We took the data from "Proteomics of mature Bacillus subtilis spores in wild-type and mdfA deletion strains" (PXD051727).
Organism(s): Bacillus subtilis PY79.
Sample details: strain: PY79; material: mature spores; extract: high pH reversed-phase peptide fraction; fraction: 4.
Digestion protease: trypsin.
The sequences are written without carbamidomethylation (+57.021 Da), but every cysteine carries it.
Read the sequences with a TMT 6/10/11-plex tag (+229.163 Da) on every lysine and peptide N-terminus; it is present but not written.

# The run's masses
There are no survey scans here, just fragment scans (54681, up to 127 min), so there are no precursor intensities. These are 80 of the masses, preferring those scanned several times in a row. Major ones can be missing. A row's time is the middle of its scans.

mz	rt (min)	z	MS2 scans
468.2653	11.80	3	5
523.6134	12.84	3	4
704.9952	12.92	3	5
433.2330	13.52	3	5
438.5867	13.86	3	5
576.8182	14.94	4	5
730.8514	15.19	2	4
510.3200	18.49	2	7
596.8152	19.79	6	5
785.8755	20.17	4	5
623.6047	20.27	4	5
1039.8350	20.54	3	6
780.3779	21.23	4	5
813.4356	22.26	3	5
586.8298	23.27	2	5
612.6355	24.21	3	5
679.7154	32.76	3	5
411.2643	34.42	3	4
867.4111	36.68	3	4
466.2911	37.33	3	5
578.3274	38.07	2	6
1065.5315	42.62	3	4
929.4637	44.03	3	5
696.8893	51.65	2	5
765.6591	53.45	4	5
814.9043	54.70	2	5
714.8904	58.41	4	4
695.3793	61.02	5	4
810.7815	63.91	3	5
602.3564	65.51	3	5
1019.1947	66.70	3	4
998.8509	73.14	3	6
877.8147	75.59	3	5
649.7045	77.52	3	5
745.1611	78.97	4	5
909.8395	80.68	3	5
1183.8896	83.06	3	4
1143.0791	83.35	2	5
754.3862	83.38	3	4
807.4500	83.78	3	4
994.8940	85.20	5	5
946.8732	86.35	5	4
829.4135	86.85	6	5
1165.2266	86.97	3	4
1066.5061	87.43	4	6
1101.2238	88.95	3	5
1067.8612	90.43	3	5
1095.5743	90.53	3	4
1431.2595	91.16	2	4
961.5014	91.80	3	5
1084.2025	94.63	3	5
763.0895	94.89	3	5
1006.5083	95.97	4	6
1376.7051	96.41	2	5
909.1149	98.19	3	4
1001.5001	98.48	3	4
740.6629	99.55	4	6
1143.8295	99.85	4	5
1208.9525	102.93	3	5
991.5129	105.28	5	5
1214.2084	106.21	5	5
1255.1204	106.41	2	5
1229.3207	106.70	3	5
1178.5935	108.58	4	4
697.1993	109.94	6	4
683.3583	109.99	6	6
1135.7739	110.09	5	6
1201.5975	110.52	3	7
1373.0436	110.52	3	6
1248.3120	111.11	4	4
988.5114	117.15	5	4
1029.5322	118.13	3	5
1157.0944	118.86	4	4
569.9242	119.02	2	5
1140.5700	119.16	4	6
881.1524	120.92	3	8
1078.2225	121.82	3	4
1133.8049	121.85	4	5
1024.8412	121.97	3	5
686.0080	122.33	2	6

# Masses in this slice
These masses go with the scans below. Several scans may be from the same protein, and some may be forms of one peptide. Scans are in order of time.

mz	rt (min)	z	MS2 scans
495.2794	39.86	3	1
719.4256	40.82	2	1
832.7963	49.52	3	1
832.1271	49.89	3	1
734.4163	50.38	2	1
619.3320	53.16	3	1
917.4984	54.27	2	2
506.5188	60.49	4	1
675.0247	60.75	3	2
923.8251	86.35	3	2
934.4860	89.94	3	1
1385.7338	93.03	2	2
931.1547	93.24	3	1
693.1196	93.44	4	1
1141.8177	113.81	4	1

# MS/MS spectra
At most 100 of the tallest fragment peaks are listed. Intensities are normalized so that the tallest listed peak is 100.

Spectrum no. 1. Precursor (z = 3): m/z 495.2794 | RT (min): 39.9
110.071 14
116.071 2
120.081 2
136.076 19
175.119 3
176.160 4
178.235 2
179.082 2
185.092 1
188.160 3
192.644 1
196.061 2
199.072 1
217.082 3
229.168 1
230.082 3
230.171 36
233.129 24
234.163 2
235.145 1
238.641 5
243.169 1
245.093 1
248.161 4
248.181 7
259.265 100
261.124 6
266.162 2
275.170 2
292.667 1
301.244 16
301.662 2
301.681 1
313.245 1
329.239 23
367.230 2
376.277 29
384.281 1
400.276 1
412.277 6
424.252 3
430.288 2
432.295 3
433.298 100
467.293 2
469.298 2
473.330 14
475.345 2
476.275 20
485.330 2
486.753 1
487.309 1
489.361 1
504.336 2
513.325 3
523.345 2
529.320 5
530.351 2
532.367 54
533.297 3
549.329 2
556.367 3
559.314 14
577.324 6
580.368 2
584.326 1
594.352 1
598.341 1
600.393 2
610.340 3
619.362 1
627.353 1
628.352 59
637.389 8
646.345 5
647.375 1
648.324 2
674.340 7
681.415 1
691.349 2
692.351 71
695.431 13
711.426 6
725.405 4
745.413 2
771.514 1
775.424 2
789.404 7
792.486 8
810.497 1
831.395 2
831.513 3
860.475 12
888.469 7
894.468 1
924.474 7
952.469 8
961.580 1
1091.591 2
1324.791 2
Candidate: VM(ox)TDPYVGK
Match confidence: 0.99
Peak annotations:
433.298  y2
692.351  b4
628.352  b4-CH4SO
532.367  y3
230.171  cleaved tag
376.277  y1
233.129  internal-PY-CO
329.239  b1
476.275  b2
136.076  immonium Y
301.244  a1
559.314  b3-H2O
695.431  y4
952.469  b6
792.486  y5
888.469  b6-CH4SO
674.340  b4-H2O
789.404  b5
924.474  a6
577.324  b3
412.277  b2-CH4SO
261.124  internal-PY
725.405  b5-CH4SO
217.082  internal-TD
513.325  b3-CH4SO
1091.591  y8-CH4SO
549.329  a3
199.072  internal-TD-H2O

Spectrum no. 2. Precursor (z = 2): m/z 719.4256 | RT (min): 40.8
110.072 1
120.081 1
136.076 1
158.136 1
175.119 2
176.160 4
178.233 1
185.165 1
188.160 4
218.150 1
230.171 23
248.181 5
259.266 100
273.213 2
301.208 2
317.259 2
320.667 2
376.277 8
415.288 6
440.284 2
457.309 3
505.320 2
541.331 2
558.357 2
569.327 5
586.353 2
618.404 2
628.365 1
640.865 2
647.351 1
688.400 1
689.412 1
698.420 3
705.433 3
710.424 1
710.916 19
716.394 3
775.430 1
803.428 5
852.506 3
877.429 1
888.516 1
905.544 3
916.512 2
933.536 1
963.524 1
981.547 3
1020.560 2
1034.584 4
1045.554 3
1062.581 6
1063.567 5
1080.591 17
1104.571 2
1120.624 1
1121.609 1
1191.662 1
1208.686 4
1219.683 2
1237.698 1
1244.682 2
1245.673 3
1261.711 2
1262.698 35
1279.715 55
Candidate: AREFSLEK
Match confidence: 0.99
Peak annotations:
230.171  cleaved tag
710.916  prec-NH3^2
376.277  y1
1062.581  b7
569.327  y7^2
803.428  b5-NH3
1034.584  a7
705.433  y4
981.547  y6
716.394  b4-NH3
852.506  y5
1045.554  b7-NH3
457.309  b2
905.544  a6
916.512  b6-NH3
301.208  b1
505.320  y2
273.213  a1
586.353  b3
440.284  b2-NH3
618.404  y3
558.357  a3
710.424  prec-H2O^2
933.536  b6
120.081  immonium F
1120.624  y7-NH3

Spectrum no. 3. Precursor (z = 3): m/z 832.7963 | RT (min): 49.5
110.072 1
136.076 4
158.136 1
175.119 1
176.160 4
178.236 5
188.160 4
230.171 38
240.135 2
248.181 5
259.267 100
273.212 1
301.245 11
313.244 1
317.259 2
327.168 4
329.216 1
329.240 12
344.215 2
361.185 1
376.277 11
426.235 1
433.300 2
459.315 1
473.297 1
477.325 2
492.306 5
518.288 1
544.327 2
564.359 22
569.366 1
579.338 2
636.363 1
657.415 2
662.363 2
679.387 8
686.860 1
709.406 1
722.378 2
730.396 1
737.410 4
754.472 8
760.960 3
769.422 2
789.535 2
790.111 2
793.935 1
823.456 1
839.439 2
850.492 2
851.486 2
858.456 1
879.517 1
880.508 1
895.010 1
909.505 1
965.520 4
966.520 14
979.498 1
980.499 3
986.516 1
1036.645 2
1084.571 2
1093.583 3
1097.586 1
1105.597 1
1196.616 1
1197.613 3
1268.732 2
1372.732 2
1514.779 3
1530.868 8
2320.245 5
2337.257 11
Candidate: VYSGTLDSGSYVKN(deam)STK as its M+2 isotope
Match confidence: 0.90
Peak annotations:
230.171  cleaved tag
564.359  y3
966.520  b7 M+1
329.240  b1
301.245  a1
376.277  y1
679.387  y4
492.306  b2
965.520  b7
136.076  immonium Y
737.410  b5
1197.613  b10 M+1
477.325  y2
579.338  b3
1036.645  y5
662.363  y4-NH3
850.492  b6
636.363  b4
1196.616  b10
459.315  y2-H2O

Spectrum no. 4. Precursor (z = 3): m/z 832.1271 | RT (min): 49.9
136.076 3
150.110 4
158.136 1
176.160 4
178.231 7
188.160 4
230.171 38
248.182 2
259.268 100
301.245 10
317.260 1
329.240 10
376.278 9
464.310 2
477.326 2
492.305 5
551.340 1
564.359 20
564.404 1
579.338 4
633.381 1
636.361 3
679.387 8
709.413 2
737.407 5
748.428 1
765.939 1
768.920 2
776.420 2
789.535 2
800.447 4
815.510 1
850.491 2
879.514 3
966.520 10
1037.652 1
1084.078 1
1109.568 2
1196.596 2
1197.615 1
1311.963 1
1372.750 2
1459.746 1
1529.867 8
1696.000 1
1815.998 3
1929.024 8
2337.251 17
Candidate: VYSGTLDSGSYVKN(deam)STK
Match confidence: 0.99
Peak annotations:
230.171  cleaved tag
564.359  y3
329.240  b1
301.245  a1
376.278  y1
679.387  y4
1529.867  y10
492.305  b2
737.407  b5
579.338  b3
1815.998  b13
636.361  b4
136.076  immonium Y
709.413  a5
850.491  b6
477.326  y2
464.310  a2
1109.568  b9
1196.596  b10
551.340  a3

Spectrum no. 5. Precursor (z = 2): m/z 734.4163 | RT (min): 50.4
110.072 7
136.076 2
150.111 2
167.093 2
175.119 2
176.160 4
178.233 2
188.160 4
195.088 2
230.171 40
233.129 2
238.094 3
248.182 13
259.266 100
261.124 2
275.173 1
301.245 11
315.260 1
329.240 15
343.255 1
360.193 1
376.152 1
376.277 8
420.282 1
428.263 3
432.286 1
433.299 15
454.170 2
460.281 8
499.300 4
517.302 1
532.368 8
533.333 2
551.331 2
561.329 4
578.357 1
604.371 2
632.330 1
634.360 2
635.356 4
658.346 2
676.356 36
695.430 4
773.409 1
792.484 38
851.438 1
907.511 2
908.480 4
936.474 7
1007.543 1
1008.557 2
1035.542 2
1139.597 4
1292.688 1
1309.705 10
Relative to scan 1, this peptide measures about 16.00 Da lighter. The peaks in common include scan 1's b1, y1, y2, y3, y4 and y5. Shifted by that mass: scan 1's b2 to 460.281, b3 to 561.329, b4 to 676.356, b5 to 773.409, b6 to 936.474.
Candidate: VMTDPYVGK
Match confidence: 0.99
Peak annotations:
230.171  cleaved tag
792.484  y5
676.356  b4
329.240  b1
433.299  y2
301.245  a1
460.281  b2
532.368  y3
376.277  y1
936.474  b6
908.480  a6
695.430  y4
561.329  b3
1139.597  y8
1035.542  b7
233.129  internal-PY-CO
261.124  internal-PY
1008.557  y7
658.346  b4-H2O
907.511  y6
136.076  immonium Y
533.333  a3
432.286  a2
773.409  b5
1007.543  a7
376.152  internal-DPY
360.193  internal-PYV

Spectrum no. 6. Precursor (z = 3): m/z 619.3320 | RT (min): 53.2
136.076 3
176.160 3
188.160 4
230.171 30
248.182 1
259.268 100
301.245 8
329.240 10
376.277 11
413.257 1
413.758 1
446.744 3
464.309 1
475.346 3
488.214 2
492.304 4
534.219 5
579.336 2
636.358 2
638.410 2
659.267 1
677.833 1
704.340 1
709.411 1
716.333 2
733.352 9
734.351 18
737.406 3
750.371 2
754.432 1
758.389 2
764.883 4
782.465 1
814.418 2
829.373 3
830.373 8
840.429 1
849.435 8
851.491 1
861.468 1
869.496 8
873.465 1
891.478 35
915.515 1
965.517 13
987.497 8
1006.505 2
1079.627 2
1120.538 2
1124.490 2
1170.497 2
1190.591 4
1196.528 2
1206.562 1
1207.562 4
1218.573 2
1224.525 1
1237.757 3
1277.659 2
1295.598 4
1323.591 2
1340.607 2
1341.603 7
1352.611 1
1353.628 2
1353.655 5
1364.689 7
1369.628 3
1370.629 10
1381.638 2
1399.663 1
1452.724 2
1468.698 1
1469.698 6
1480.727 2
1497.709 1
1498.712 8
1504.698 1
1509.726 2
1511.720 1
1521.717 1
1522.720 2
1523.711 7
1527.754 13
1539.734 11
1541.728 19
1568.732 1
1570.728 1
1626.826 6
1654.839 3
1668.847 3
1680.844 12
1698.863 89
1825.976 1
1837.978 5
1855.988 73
Candidate: VYSGTLDSGSYVK and a sodium ion in place of a proton (+21.982 Da), position not fixed by the fragments
Match confidence: 0.40
Peak annotations:
1855.988  prec
230.171  cleaved tag
1527.754  y12
376.277  y1
329.240  b1
301.245  a1
987.497  b7
869.496  y6
1364.689  y11
1353.655  a11
492.304  b2
136.076  immonium Y
737.406  b5
475.346  y2
1006.505  y7
1381.638  b11
579.336  b3
636.358  b4
1480.727  b12
1277.659  y10
1452.724  a12
638.410  y3
709.411  a5
464.309  a2
782.465  y5
851.491  y6-H2O

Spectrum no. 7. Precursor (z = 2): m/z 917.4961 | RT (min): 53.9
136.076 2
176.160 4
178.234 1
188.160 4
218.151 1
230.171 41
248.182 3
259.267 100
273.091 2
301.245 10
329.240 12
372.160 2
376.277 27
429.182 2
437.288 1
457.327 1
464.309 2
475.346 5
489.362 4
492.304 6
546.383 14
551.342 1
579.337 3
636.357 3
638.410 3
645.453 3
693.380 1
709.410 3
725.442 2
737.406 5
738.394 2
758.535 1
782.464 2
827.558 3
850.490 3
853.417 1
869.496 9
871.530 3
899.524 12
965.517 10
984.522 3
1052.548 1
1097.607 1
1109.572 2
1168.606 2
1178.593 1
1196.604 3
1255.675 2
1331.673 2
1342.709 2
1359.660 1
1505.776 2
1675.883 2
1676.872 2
Relative to scan 4, this peptide measures about 660.38 Da lighter. Recurring here: scan 4's b2, b3, b4, b5, b6, b9, b10 and y1. Moved by the same mass: that scan's y10 to 869.496 (y6 here).
Candidate: VYSGTLDSGSYVK
Match confidence: 0.90
Peak annotations:
230.171  cleaved tag
376.277  y1
329.240  b1
301.245  a1
965.517  b7
869.496  y6
492.304  b2
737.406  b5
475.346  y2
1196.604  b10
984.522  y7
850.490  b6
579.337  b3
636.357  b4
709.410  a5
638.410  y3
136.076  immonium Y
464.309  a2
725.442  y4
782.464  y5
1505.776  y12
1168.606  a10
1255.675  y10
1331.673  a11
1109.572  b9
1342.709  y11
1097.607  y8
1052.548  b8
1178.593  b10-H2O
1359.660  b11
551.342  a3

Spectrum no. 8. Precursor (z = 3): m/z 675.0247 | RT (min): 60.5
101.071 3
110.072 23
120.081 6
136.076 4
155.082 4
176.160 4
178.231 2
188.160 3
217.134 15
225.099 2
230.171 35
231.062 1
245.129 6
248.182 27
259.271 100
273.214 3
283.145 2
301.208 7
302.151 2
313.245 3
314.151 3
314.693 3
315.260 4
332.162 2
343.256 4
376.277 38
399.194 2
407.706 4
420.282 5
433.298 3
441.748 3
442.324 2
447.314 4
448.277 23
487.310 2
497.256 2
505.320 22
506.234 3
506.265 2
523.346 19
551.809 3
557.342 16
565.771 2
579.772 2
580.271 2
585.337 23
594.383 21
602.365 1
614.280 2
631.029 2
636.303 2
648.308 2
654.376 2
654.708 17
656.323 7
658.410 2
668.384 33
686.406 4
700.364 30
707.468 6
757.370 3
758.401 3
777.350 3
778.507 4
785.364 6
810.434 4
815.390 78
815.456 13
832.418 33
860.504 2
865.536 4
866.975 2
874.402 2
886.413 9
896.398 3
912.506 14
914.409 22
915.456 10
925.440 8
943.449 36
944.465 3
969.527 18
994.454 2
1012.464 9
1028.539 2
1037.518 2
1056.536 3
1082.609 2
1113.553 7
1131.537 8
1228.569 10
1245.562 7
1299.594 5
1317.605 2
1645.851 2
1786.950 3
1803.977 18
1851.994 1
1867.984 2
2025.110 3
Candidate: HSSDEEPFSALAFK
Match confidence: 0.99
Peak annotations:
815.390  b13-H2O^2
376.277  y1
230.171  cleaved tag
110.072  immonium H
914.409  b6
594.383  y3
523.346  y2
886.413  a6
656.323  b4
1245.562  b9
707.468  y4
120.081  immonium F
785.364  b5
865.536  y6
778.507  y5
506.234  b7^2
757.370  a5
314.151  internal-PFS-H2O
896.398  b6-H2O
580.271  b8^2 M+1
332.162  internal-PFS
579.772  b8^2
614.280  b9-H2O^2
Likely also present: AFHNDQLGPFYEK [z=3] - b2 448.277, y2 505.320, b3 585.337, y3 668.384, y4 815.456, y5 912.506, y6 969.527, y7 1082.609

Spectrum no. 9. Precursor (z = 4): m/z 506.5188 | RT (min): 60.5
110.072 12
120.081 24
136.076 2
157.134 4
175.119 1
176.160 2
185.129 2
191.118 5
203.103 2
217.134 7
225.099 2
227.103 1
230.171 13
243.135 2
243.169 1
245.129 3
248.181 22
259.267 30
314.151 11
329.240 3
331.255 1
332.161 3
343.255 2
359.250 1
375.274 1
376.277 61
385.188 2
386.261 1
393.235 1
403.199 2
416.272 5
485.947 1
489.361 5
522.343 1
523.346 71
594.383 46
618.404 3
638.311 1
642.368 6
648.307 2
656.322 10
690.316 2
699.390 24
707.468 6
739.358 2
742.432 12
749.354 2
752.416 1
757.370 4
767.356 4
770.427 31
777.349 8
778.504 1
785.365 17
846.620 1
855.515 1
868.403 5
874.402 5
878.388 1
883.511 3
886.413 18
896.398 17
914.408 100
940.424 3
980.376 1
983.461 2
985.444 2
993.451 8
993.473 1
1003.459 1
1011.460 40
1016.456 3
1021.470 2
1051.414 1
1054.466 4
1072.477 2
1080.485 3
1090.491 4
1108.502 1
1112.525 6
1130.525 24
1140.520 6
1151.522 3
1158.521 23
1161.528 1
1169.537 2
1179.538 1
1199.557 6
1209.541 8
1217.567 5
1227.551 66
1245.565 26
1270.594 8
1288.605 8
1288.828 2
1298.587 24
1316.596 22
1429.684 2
The same neutral mass as scan 8, in a different charge state and at about the same time. Recurring here: scan 8's b5, b6, b9, y1, y2, y3, y4 and y5.
Candidate: HSSDEEPFSALAFK
Match confidence: 0.99
Peak annotations:
914.408  b6
523.346  y2
1227.551  b9-H2O
376.277  y1
594.383  y3
1011.460  b7
1245.565  b9
120.081  immonium F
1298.587  b10-H2O
1158.521  b8
1316.596  b10
886.413  a6
896.398  b6-H2O
785.365  b5
230.171  cleaved tag
110.072  immonium H
314.151  internal-PFS-H2O
656.322  b4
993.451  b7-H2O
1288.605  a10
217.134  internal-PF-CO
707.468  y4
1140.520  b8-H2O
1217.567  a9
757.370  a5
767.356  b5-H2O
157.134  internal-AL-CO
332.161  internal-PFS
245.129  internal-PF
185.129  internal-AL
983.461  a7
1429.684  b11
403.199  internal-PFSA
359.250  y1-NH3
638.311  b4-H2O
778.504  y5
227.103  internal-EP

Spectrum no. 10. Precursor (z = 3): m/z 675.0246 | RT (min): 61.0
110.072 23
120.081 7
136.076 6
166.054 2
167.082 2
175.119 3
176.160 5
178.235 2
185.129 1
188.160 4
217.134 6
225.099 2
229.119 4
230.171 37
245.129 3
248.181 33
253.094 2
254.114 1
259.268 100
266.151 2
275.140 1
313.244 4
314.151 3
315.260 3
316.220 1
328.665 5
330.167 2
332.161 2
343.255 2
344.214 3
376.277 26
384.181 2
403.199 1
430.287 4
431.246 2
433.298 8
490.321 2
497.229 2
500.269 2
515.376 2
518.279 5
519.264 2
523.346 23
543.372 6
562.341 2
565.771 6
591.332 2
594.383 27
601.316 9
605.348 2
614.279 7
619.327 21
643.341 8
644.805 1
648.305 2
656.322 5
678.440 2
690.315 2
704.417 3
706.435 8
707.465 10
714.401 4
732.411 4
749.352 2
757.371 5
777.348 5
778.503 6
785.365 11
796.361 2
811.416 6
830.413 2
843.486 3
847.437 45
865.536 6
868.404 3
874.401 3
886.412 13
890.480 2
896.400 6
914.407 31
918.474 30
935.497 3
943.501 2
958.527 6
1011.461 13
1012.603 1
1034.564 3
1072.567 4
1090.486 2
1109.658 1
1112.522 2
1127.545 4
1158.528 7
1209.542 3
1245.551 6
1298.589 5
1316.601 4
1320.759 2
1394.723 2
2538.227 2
The same precursor as scan 8. Recurring here: that scan's b6, b9, y1, y2, y3, y4, y5 and y6.
Candidate: HSSDEEPFSALAFK
Match confidence: 0.99
Peak annotations:
230.171  cleaved tag
914.407  b6
594.383  y3
376.277  y1
523.346  y2
110.072  immonium H
1011.461  b7
886.412  a6
785.365  b5
707.465  y4
614.279  b9-H2O^2
1158.528  b8
120.081  immonium F
1245.551  b9
896.400  b6-H2O
865.536  y6
778.503  y5
757.371  a5
1298.589  b10-H2O
656.322  b4
328.665  b4^2
1316.601  b10
314.151  internal-PFS-H2O
497.229  b7-H2O^2
332.161  internal-PFS
384.181  b5-H2O^2
403.199  internal-PFSA
1109.658  y8
1012.603  y7

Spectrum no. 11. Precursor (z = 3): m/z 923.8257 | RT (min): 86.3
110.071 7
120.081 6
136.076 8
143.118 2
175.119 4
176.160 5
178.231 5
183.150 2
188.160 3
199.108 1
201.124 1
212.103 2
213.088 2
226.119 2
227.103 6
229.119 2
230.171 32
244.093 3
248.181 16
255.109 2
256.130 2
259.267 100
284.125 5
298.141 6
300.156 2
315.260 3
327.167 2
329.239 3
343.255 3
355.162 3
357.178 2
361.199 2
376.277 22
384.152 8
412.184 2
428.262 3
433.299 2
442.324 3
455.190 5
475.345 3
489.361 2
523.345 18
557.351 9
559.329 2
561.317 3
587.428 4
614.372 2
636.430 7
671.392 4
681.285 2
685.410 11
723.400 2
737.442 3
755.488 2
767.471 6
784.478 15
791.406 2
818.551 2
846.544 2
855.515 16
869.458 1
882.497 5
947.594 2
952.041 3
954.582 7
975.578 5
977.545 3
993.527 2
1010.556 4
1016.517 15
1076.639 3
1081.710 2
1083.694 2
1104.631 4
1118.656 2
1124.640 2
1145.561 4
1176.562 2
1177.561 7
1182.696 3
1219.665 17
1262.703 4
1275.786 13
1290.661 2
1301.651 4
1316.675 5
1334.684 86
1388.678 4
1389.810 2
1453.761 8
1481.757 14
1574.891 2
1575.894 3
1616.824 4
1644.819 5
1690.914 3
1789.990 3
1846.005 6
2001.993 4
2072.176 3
Candidate: VLDGAVAVLDAQSGVEPQTETVWR
Match confidence: 0.99
Peak annotations:
230.171  cleaved tag
855.515  b7
1016.517  y8
784.478  b6
685.410  b5
557.351  b3
954.582  b8
1301.651  y11
175.119  y1
1388.678  y12
1145.561  y9
442.324  b2
561.317  y4
1182.696  b10
329.239  b1
791.406  y6
361.199  y2
614.372  b4

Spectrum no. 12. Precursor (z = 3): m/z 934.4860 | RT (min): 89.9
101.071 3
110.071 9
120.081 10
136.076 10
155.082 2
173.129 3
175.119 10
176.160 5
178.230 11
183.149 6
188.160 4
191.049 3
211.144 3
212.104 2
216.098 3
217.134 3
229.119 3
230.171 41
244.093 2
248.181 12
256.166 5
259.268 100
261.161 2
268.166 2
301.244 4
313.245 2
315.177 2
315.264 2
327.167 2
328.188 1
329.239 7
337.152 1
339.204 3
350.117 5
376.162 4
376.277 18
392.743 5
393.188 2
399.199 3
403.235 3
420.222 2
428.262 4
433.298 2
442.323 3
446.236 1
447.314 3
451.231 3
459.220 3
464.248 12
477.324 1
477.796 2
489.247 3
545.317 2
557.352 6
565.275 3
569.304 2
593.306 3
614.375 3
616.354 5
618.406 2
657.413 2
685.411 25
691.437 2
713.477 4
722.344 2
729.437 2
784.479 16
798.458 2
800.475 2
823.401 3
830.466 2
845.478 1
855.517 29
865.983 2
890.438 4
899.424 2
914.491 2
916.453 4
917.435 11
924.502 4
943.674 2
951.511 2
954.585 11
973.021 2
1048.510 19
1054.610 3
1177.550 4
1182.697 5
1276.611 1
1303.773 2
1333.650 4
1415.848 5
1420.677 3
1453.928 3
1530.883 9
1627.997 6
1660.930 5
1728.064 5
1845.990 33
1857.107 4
Against scan 11, the neutral mass is about 31.98 Da heavier. The peaks in common include scan 11's b3, b4, b5, b6, b7, b8, b10 and y1. Shifted by that mass: scan 11's y2 to 393.188, y4 to 593.306, y6 to 823.401, y8 to 1048.510, y9 to 1177.550.
Candidate: VLDGAVAVLDAQSGVEPQTETVW(diox)R
Match confidence: 0.90
Peak annotations:
230.171  cleaved tag
855.517  b7
685.411  b5
1048.510  y8
784.479  b6
954.585  b8
175.119  y1
329.239  b1
557.352  b3
1182.697  b10
1177.550  y9
1333.650  y11
376.162  y2-NH3
301.244  a1
823.401  y6
1420.677  y12
442.323  b2
101.071  immonium Q
614.375  b4
593.306  y4
327.167  internal-PQT
657.413  a5
244.093  internal-DGA
393.188  y2
722.344  y5
1276.611  y10
328.188  internal-VLD

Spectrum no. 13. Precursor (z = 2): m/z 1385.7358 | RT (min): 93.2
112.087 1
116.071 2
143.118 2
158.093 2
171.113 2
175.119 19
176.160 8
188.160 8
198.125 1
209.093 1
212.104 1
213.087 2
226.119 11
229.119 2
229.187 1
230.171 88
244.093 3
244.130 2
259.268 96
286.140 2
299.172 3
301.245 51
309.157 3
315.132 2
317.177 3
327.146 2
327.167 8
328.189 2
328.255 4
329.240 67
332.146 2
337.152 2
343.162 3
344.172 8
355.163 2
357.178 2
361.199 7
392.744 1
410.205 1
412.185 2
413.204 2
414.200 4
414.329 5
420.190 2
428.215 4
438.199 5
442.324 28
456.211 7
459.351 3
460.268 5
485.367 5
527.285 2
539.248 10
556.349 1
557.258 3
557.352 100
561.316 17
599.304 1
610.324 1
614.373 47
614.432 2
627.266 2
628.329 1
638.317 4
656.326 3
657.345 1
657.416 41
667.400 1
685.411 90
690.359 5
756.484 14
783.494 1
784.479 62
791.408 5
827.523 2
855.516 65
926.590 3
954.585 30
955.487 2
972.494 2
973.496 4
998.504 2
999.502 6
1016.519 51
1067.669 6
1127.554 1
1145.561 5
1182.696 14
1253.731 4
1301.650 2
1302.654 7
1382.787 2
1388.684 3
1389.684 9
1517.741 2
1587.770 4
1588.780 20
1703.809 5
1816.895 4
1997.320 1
Relative to scan 11, the neutral mass is about 1.00 Da heavier. Shared peaks include that scan's y1, y2, y4, y6, y8, y9, y11 and y12.
Candidate: VLDGAVAVLDAQ(deam)SGVEPQTETVWR
Match confidence: 0.95
Peak annotations:
557.352  b3
685.411  b5
230.171  cleaved tag
329.240  b1
855.516  b7
784.479  b6
301.245  a1
1016.519  y8
614.373  b4
657.416  a5
954.585  b8
442.324  b2
175.119  y1
561.316  y4
756.484  a6
1182.696  b10
226.119  internal-PQ
327.167  internal-PQT
344.172  y2-NH3
361.199  y2
456.211  internal-EPQT
1067.669  b9
1145.561  y9
460.268  y3
690.359  y5
791.408  y6
414.329  a2
1253.731  b11
557.258  internal-PQTET
299.172  internal-GAVA
309.157  internal-PQT-H2O
343.162  internal-DGAV
926.590  a8
244.093  internal-DGA
656.326  internal-PQTETV
1388.684  y12
332.146  internal-TET
286.140  internal-LDG
171.113  internal-AV
357.178  internal-LDGA
158.093  y1-NH3
827.523  a7
1517.741  y13
337.152  internal-EPQ-H2O
998.504  y8-H2O
355.163  internal-EPQ
229.119  internal-LD
328.189  internal-VLD
1382.787  b12
1301.650  y11
143.118  internal-AV-CO
244.130  internal-SGV
1127.554  y9-H2O
112.087  immonium R-NH3
667.400  b5-H2O
198.125  internal-PQ-CO

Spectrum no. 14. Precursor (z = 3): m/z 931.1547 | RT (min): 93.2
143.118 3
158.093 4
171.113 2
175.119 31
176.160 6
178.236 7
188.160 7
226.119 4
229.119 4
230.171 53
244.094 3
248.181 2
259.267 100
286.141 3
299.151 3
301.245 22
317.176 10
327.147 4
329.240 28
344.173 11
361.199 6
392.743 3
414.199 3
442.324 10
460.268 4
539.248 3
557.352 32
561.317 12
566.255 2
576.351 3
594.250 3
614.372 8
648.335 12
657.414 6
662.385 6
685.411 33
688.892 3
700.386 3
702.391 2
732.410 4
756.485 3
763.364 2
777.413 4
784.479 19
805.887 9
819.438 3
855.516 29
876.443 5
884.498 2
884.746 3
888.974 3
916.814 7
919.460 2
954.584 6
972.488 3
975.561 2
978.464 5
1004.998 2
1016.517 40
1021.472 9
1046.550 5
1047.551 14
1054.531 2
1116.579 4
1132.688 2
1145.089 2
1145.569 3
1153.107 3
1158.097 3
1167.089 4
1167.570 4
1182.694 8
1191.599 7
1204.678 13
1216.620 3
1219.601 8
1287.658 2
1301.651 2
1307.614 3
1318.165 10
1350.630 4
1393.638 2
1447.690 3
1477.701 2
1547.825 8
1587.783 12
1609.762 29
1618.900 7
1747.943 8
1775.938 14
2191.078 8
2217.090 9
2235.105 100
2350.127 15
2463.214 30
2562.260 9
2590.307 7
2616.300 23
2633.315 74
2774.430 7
Against scan 11, this peptide measures about 21.99 Da heavier. Recurring here: that scan's b7, b8, y1, y2, y4, y8, y9 and y11. Moved by the same mass: scan 11's b10 to 1204.678.
Candidate: VLDGAVAVLDAQSGVEPQTETVWR and a sodium ion in place of a proton (+21.982 Da), position not fixed by the fragments
Match confidence: 0.90
Peak annotations:
2235.105  y21
230.171  cleaved tag
1016.517  y8
685.411  b5
557.352  b3
175.119  y1
2463.214  y23
855.516  b7
329.240  b1
301.245  a1
784.479  b6
2350.127  y22
1775.938  b16
1204.678  b10
1587.783  y14
561.317  y4
344.173  y2-NH3
442.324  b2
2217.090  y21-H2O
614.372  b4
1747.943  a16
1547.825  b14
361.199  y2
954.584  b8
657.414  a5
158.093  y1-NH3
229.119  internal-LD
460.268  y3
226.119  internal-PQ
1145.569  y9
143.118  internal-AV-CO
244.094  internal-DGA
286.141  internal-LDG
756.485  a6
1301.651  y11
171.113  internal-AV
919.460  y7

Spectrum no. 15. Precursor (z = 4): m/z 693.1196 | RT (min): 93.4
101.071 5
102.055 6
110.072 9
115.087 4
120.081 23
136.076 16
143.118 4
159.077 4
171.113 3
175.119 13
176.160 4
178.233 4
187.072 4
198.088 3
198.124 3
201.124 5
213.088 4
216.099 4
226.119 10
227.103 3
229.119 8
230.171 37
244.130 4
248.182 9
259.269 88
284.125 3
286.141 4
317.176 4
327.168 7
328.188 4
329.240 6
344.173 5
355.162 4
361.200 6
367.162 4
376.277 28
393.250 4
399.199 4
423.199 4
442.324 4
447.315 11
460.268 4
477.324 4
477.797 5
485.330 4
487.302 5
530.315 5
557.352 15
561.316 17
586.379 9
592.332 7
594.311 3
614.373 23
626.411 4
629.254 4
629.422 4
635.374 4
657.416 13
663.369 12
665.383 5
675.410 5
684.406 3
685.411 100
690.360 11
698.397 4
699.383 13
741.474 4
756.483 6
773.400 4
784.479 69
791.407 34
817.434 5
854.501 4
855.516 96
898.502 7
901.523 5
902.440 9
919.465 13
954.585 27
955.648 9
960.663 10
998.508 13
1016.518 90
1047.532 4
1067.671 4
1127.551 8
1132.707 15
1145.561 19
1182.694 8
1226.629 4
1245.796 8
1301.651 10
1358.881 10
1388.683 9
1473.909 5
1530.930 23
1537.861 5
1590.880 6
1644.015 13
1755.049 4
Same neutral mass as scan 11, at another charge, but 7 min later. Shared peaks include that scan's y1, y2, y4, y6, y8, y9, y11 and y12.
Candidate: VLDGAVAVLDAQSGVEPQTETVWR
Match confidence: 0.99
Peak annotations:
685.411  b5
855.516  b7
1016.518  y8
784.479  b6
230.171  cleaved tag
791.407  y6
954.585  b8
614.373  b4
1145.561  y9
561.316  y4
557.352  b3
657.416  a5
998.508  y8-H2O
175.119  y1
919.465  y7
690.360  y5
226.119  internal-PQ
1301.651  y11
1388.683  y12
902.440  y7-NH3
586.379  a4
1182.694  b10
229.119  internal-LD
1127.551  y9-H2O
327.168  internal-PQT
756.483  a6
361.200  y2
102.055  immonium E
329.240  b1
201.124  internal-TV
101.071  immonium Q
344.173  y2-NH3
159.077  internal-DA-CO
442.324  b2
328.188  internal-VLD
244.130  internal-SGV
460.268  y3
355.162  internal-EPQ
143.118  internal-AV-CO
286.141  internal-LDG
1067.671  b9
216.099  internal-QS
1226.629  y10-H2O
773.400  y6-H2O
187.072  internal-DA
227.103  internal-EP
198.088  internal-QS-H2O
171.113  internal-AV
198.124  internal-PQ-CO

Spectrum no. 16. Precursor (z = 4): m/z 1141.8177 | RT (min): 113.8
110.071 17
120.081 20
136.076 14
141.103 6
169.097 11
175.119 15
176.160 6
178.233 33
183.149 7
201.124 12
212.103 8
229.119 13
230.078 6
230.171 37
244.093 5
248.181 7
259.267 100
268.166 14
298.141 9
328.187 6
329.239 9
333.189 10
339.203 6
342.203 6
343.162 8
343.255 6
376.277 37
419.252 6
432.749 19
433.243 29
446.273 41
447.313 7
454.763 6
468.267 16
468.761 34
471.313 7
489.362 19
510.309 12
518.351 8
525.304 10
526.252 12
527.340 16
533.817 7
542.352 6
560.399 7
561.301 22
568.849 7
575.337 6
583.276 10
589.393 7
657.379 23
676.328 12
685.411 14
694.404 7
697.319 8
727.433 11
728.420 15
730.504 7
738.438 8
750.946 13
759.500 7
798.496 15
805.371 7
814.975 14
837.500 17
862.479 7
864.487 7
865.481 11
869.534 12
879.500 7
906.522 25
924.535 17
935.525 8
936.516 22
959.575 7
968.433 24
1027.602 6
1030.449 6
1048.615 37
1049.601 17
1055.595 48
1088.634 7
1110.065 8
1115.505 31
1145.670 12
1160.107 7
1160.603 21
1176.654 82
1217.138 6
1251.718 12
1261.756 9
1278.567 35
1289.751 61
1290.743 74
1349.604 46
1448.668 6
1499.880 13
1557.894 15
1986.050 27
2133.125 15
Candidate: LQAN(deam)AHAIQLPIGAEDNFEGIIDLVENVAYFYEDDLGTR
Match confidence: 0.99
Peak annotations:
1290.743  b10
1349.604  y11
446.273  y4
230.171  cleaved tag
1278.567  y10
468.761  b7^2
1115.505  y9
433.243  b6^2
968.433  y8
657.379  b4
936.516  b7
561.301  y5
1160.603  b20^2
120.081  immonium F
110.071  immonium H
1049.601  b8
1557.894  b13
728.420  b5
175.119  y1
814.975  b14^2
136.076  immonium Y
268.166  internal-PIG
750.946  b12^2
676.328  y6
865.481  b6
333.189  y3
525.304  b8^2
583.276  internal-PIGAED
343.162  internal-VEN
805.371  y7
879.500  b15^2
694.404  b11^2
471.313  b2
328.187  internal-DLV
542.352  b3
343.255  b1
1448.668  y12
342.203  internal-IID
1217.138  b21^2
339.203  internal-QLP

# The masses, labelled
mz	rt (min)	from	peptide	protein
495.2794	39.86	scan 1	VM(ox)TDPYVGK	fusA
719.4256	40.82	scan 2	AREFSLEK	fusA
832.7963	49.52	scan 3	VYSGTLDSGSYVKN(deam)STK as its M+2 isotope	fusA
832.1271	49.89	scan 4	VYSGTLDSGSYVKN(deam)STK	fusA
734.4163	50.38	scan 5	VMTDPYVGK	fusA
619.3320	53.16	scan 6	VYSGTLDSGSYVK and a sodium ion in place of a proton (+21.982 Da), position not fixed by the fragments (only a guess)	fusA, if the peptide is right
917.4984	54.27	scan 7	VYSGTLDSGSYVK	fusA
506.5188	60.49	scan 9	HSSDEEPFSALAFK	fusA
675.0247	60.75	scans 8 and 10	HSSDEEPFSALAFK	fusA
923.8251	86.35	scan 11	VLDGAVAVLDAQSGVEPQTETVWR	fusA
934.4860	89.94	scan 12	VLDGAVAVLDAQSGVEPQTETVW(diox)R	fusA
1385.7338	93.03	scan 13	VLDGAVAVLDAQ(deam)SGVEPQTETVWR	fusA
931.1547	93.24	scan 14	VLDGAVAVLDAQSGVEPQTETVWR with a sodium ion in place of a proton (+21.982 Da) (unlocalised)	fusA
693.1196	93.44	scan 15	VLDGAVAVLDAQSGVEPQTETVWR	fusA
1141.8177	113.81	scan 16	LQAN(deam)AHAIQLPIGAEDNFEGIIDLVENVAYFYEDDLGTR	fusA

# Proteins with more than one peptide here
- Scans 1, 2, 3, 4, 5, 7, 8, 9, 10, 11, 12, 13, 14, 15 and 16: 7 peptides of Elongation factor G (fusA, P80868). These scans cover residues 2-9, 98-121, 155-193, 301-323 and 329-345 of its 692 residues. Scan 6 may belong here too.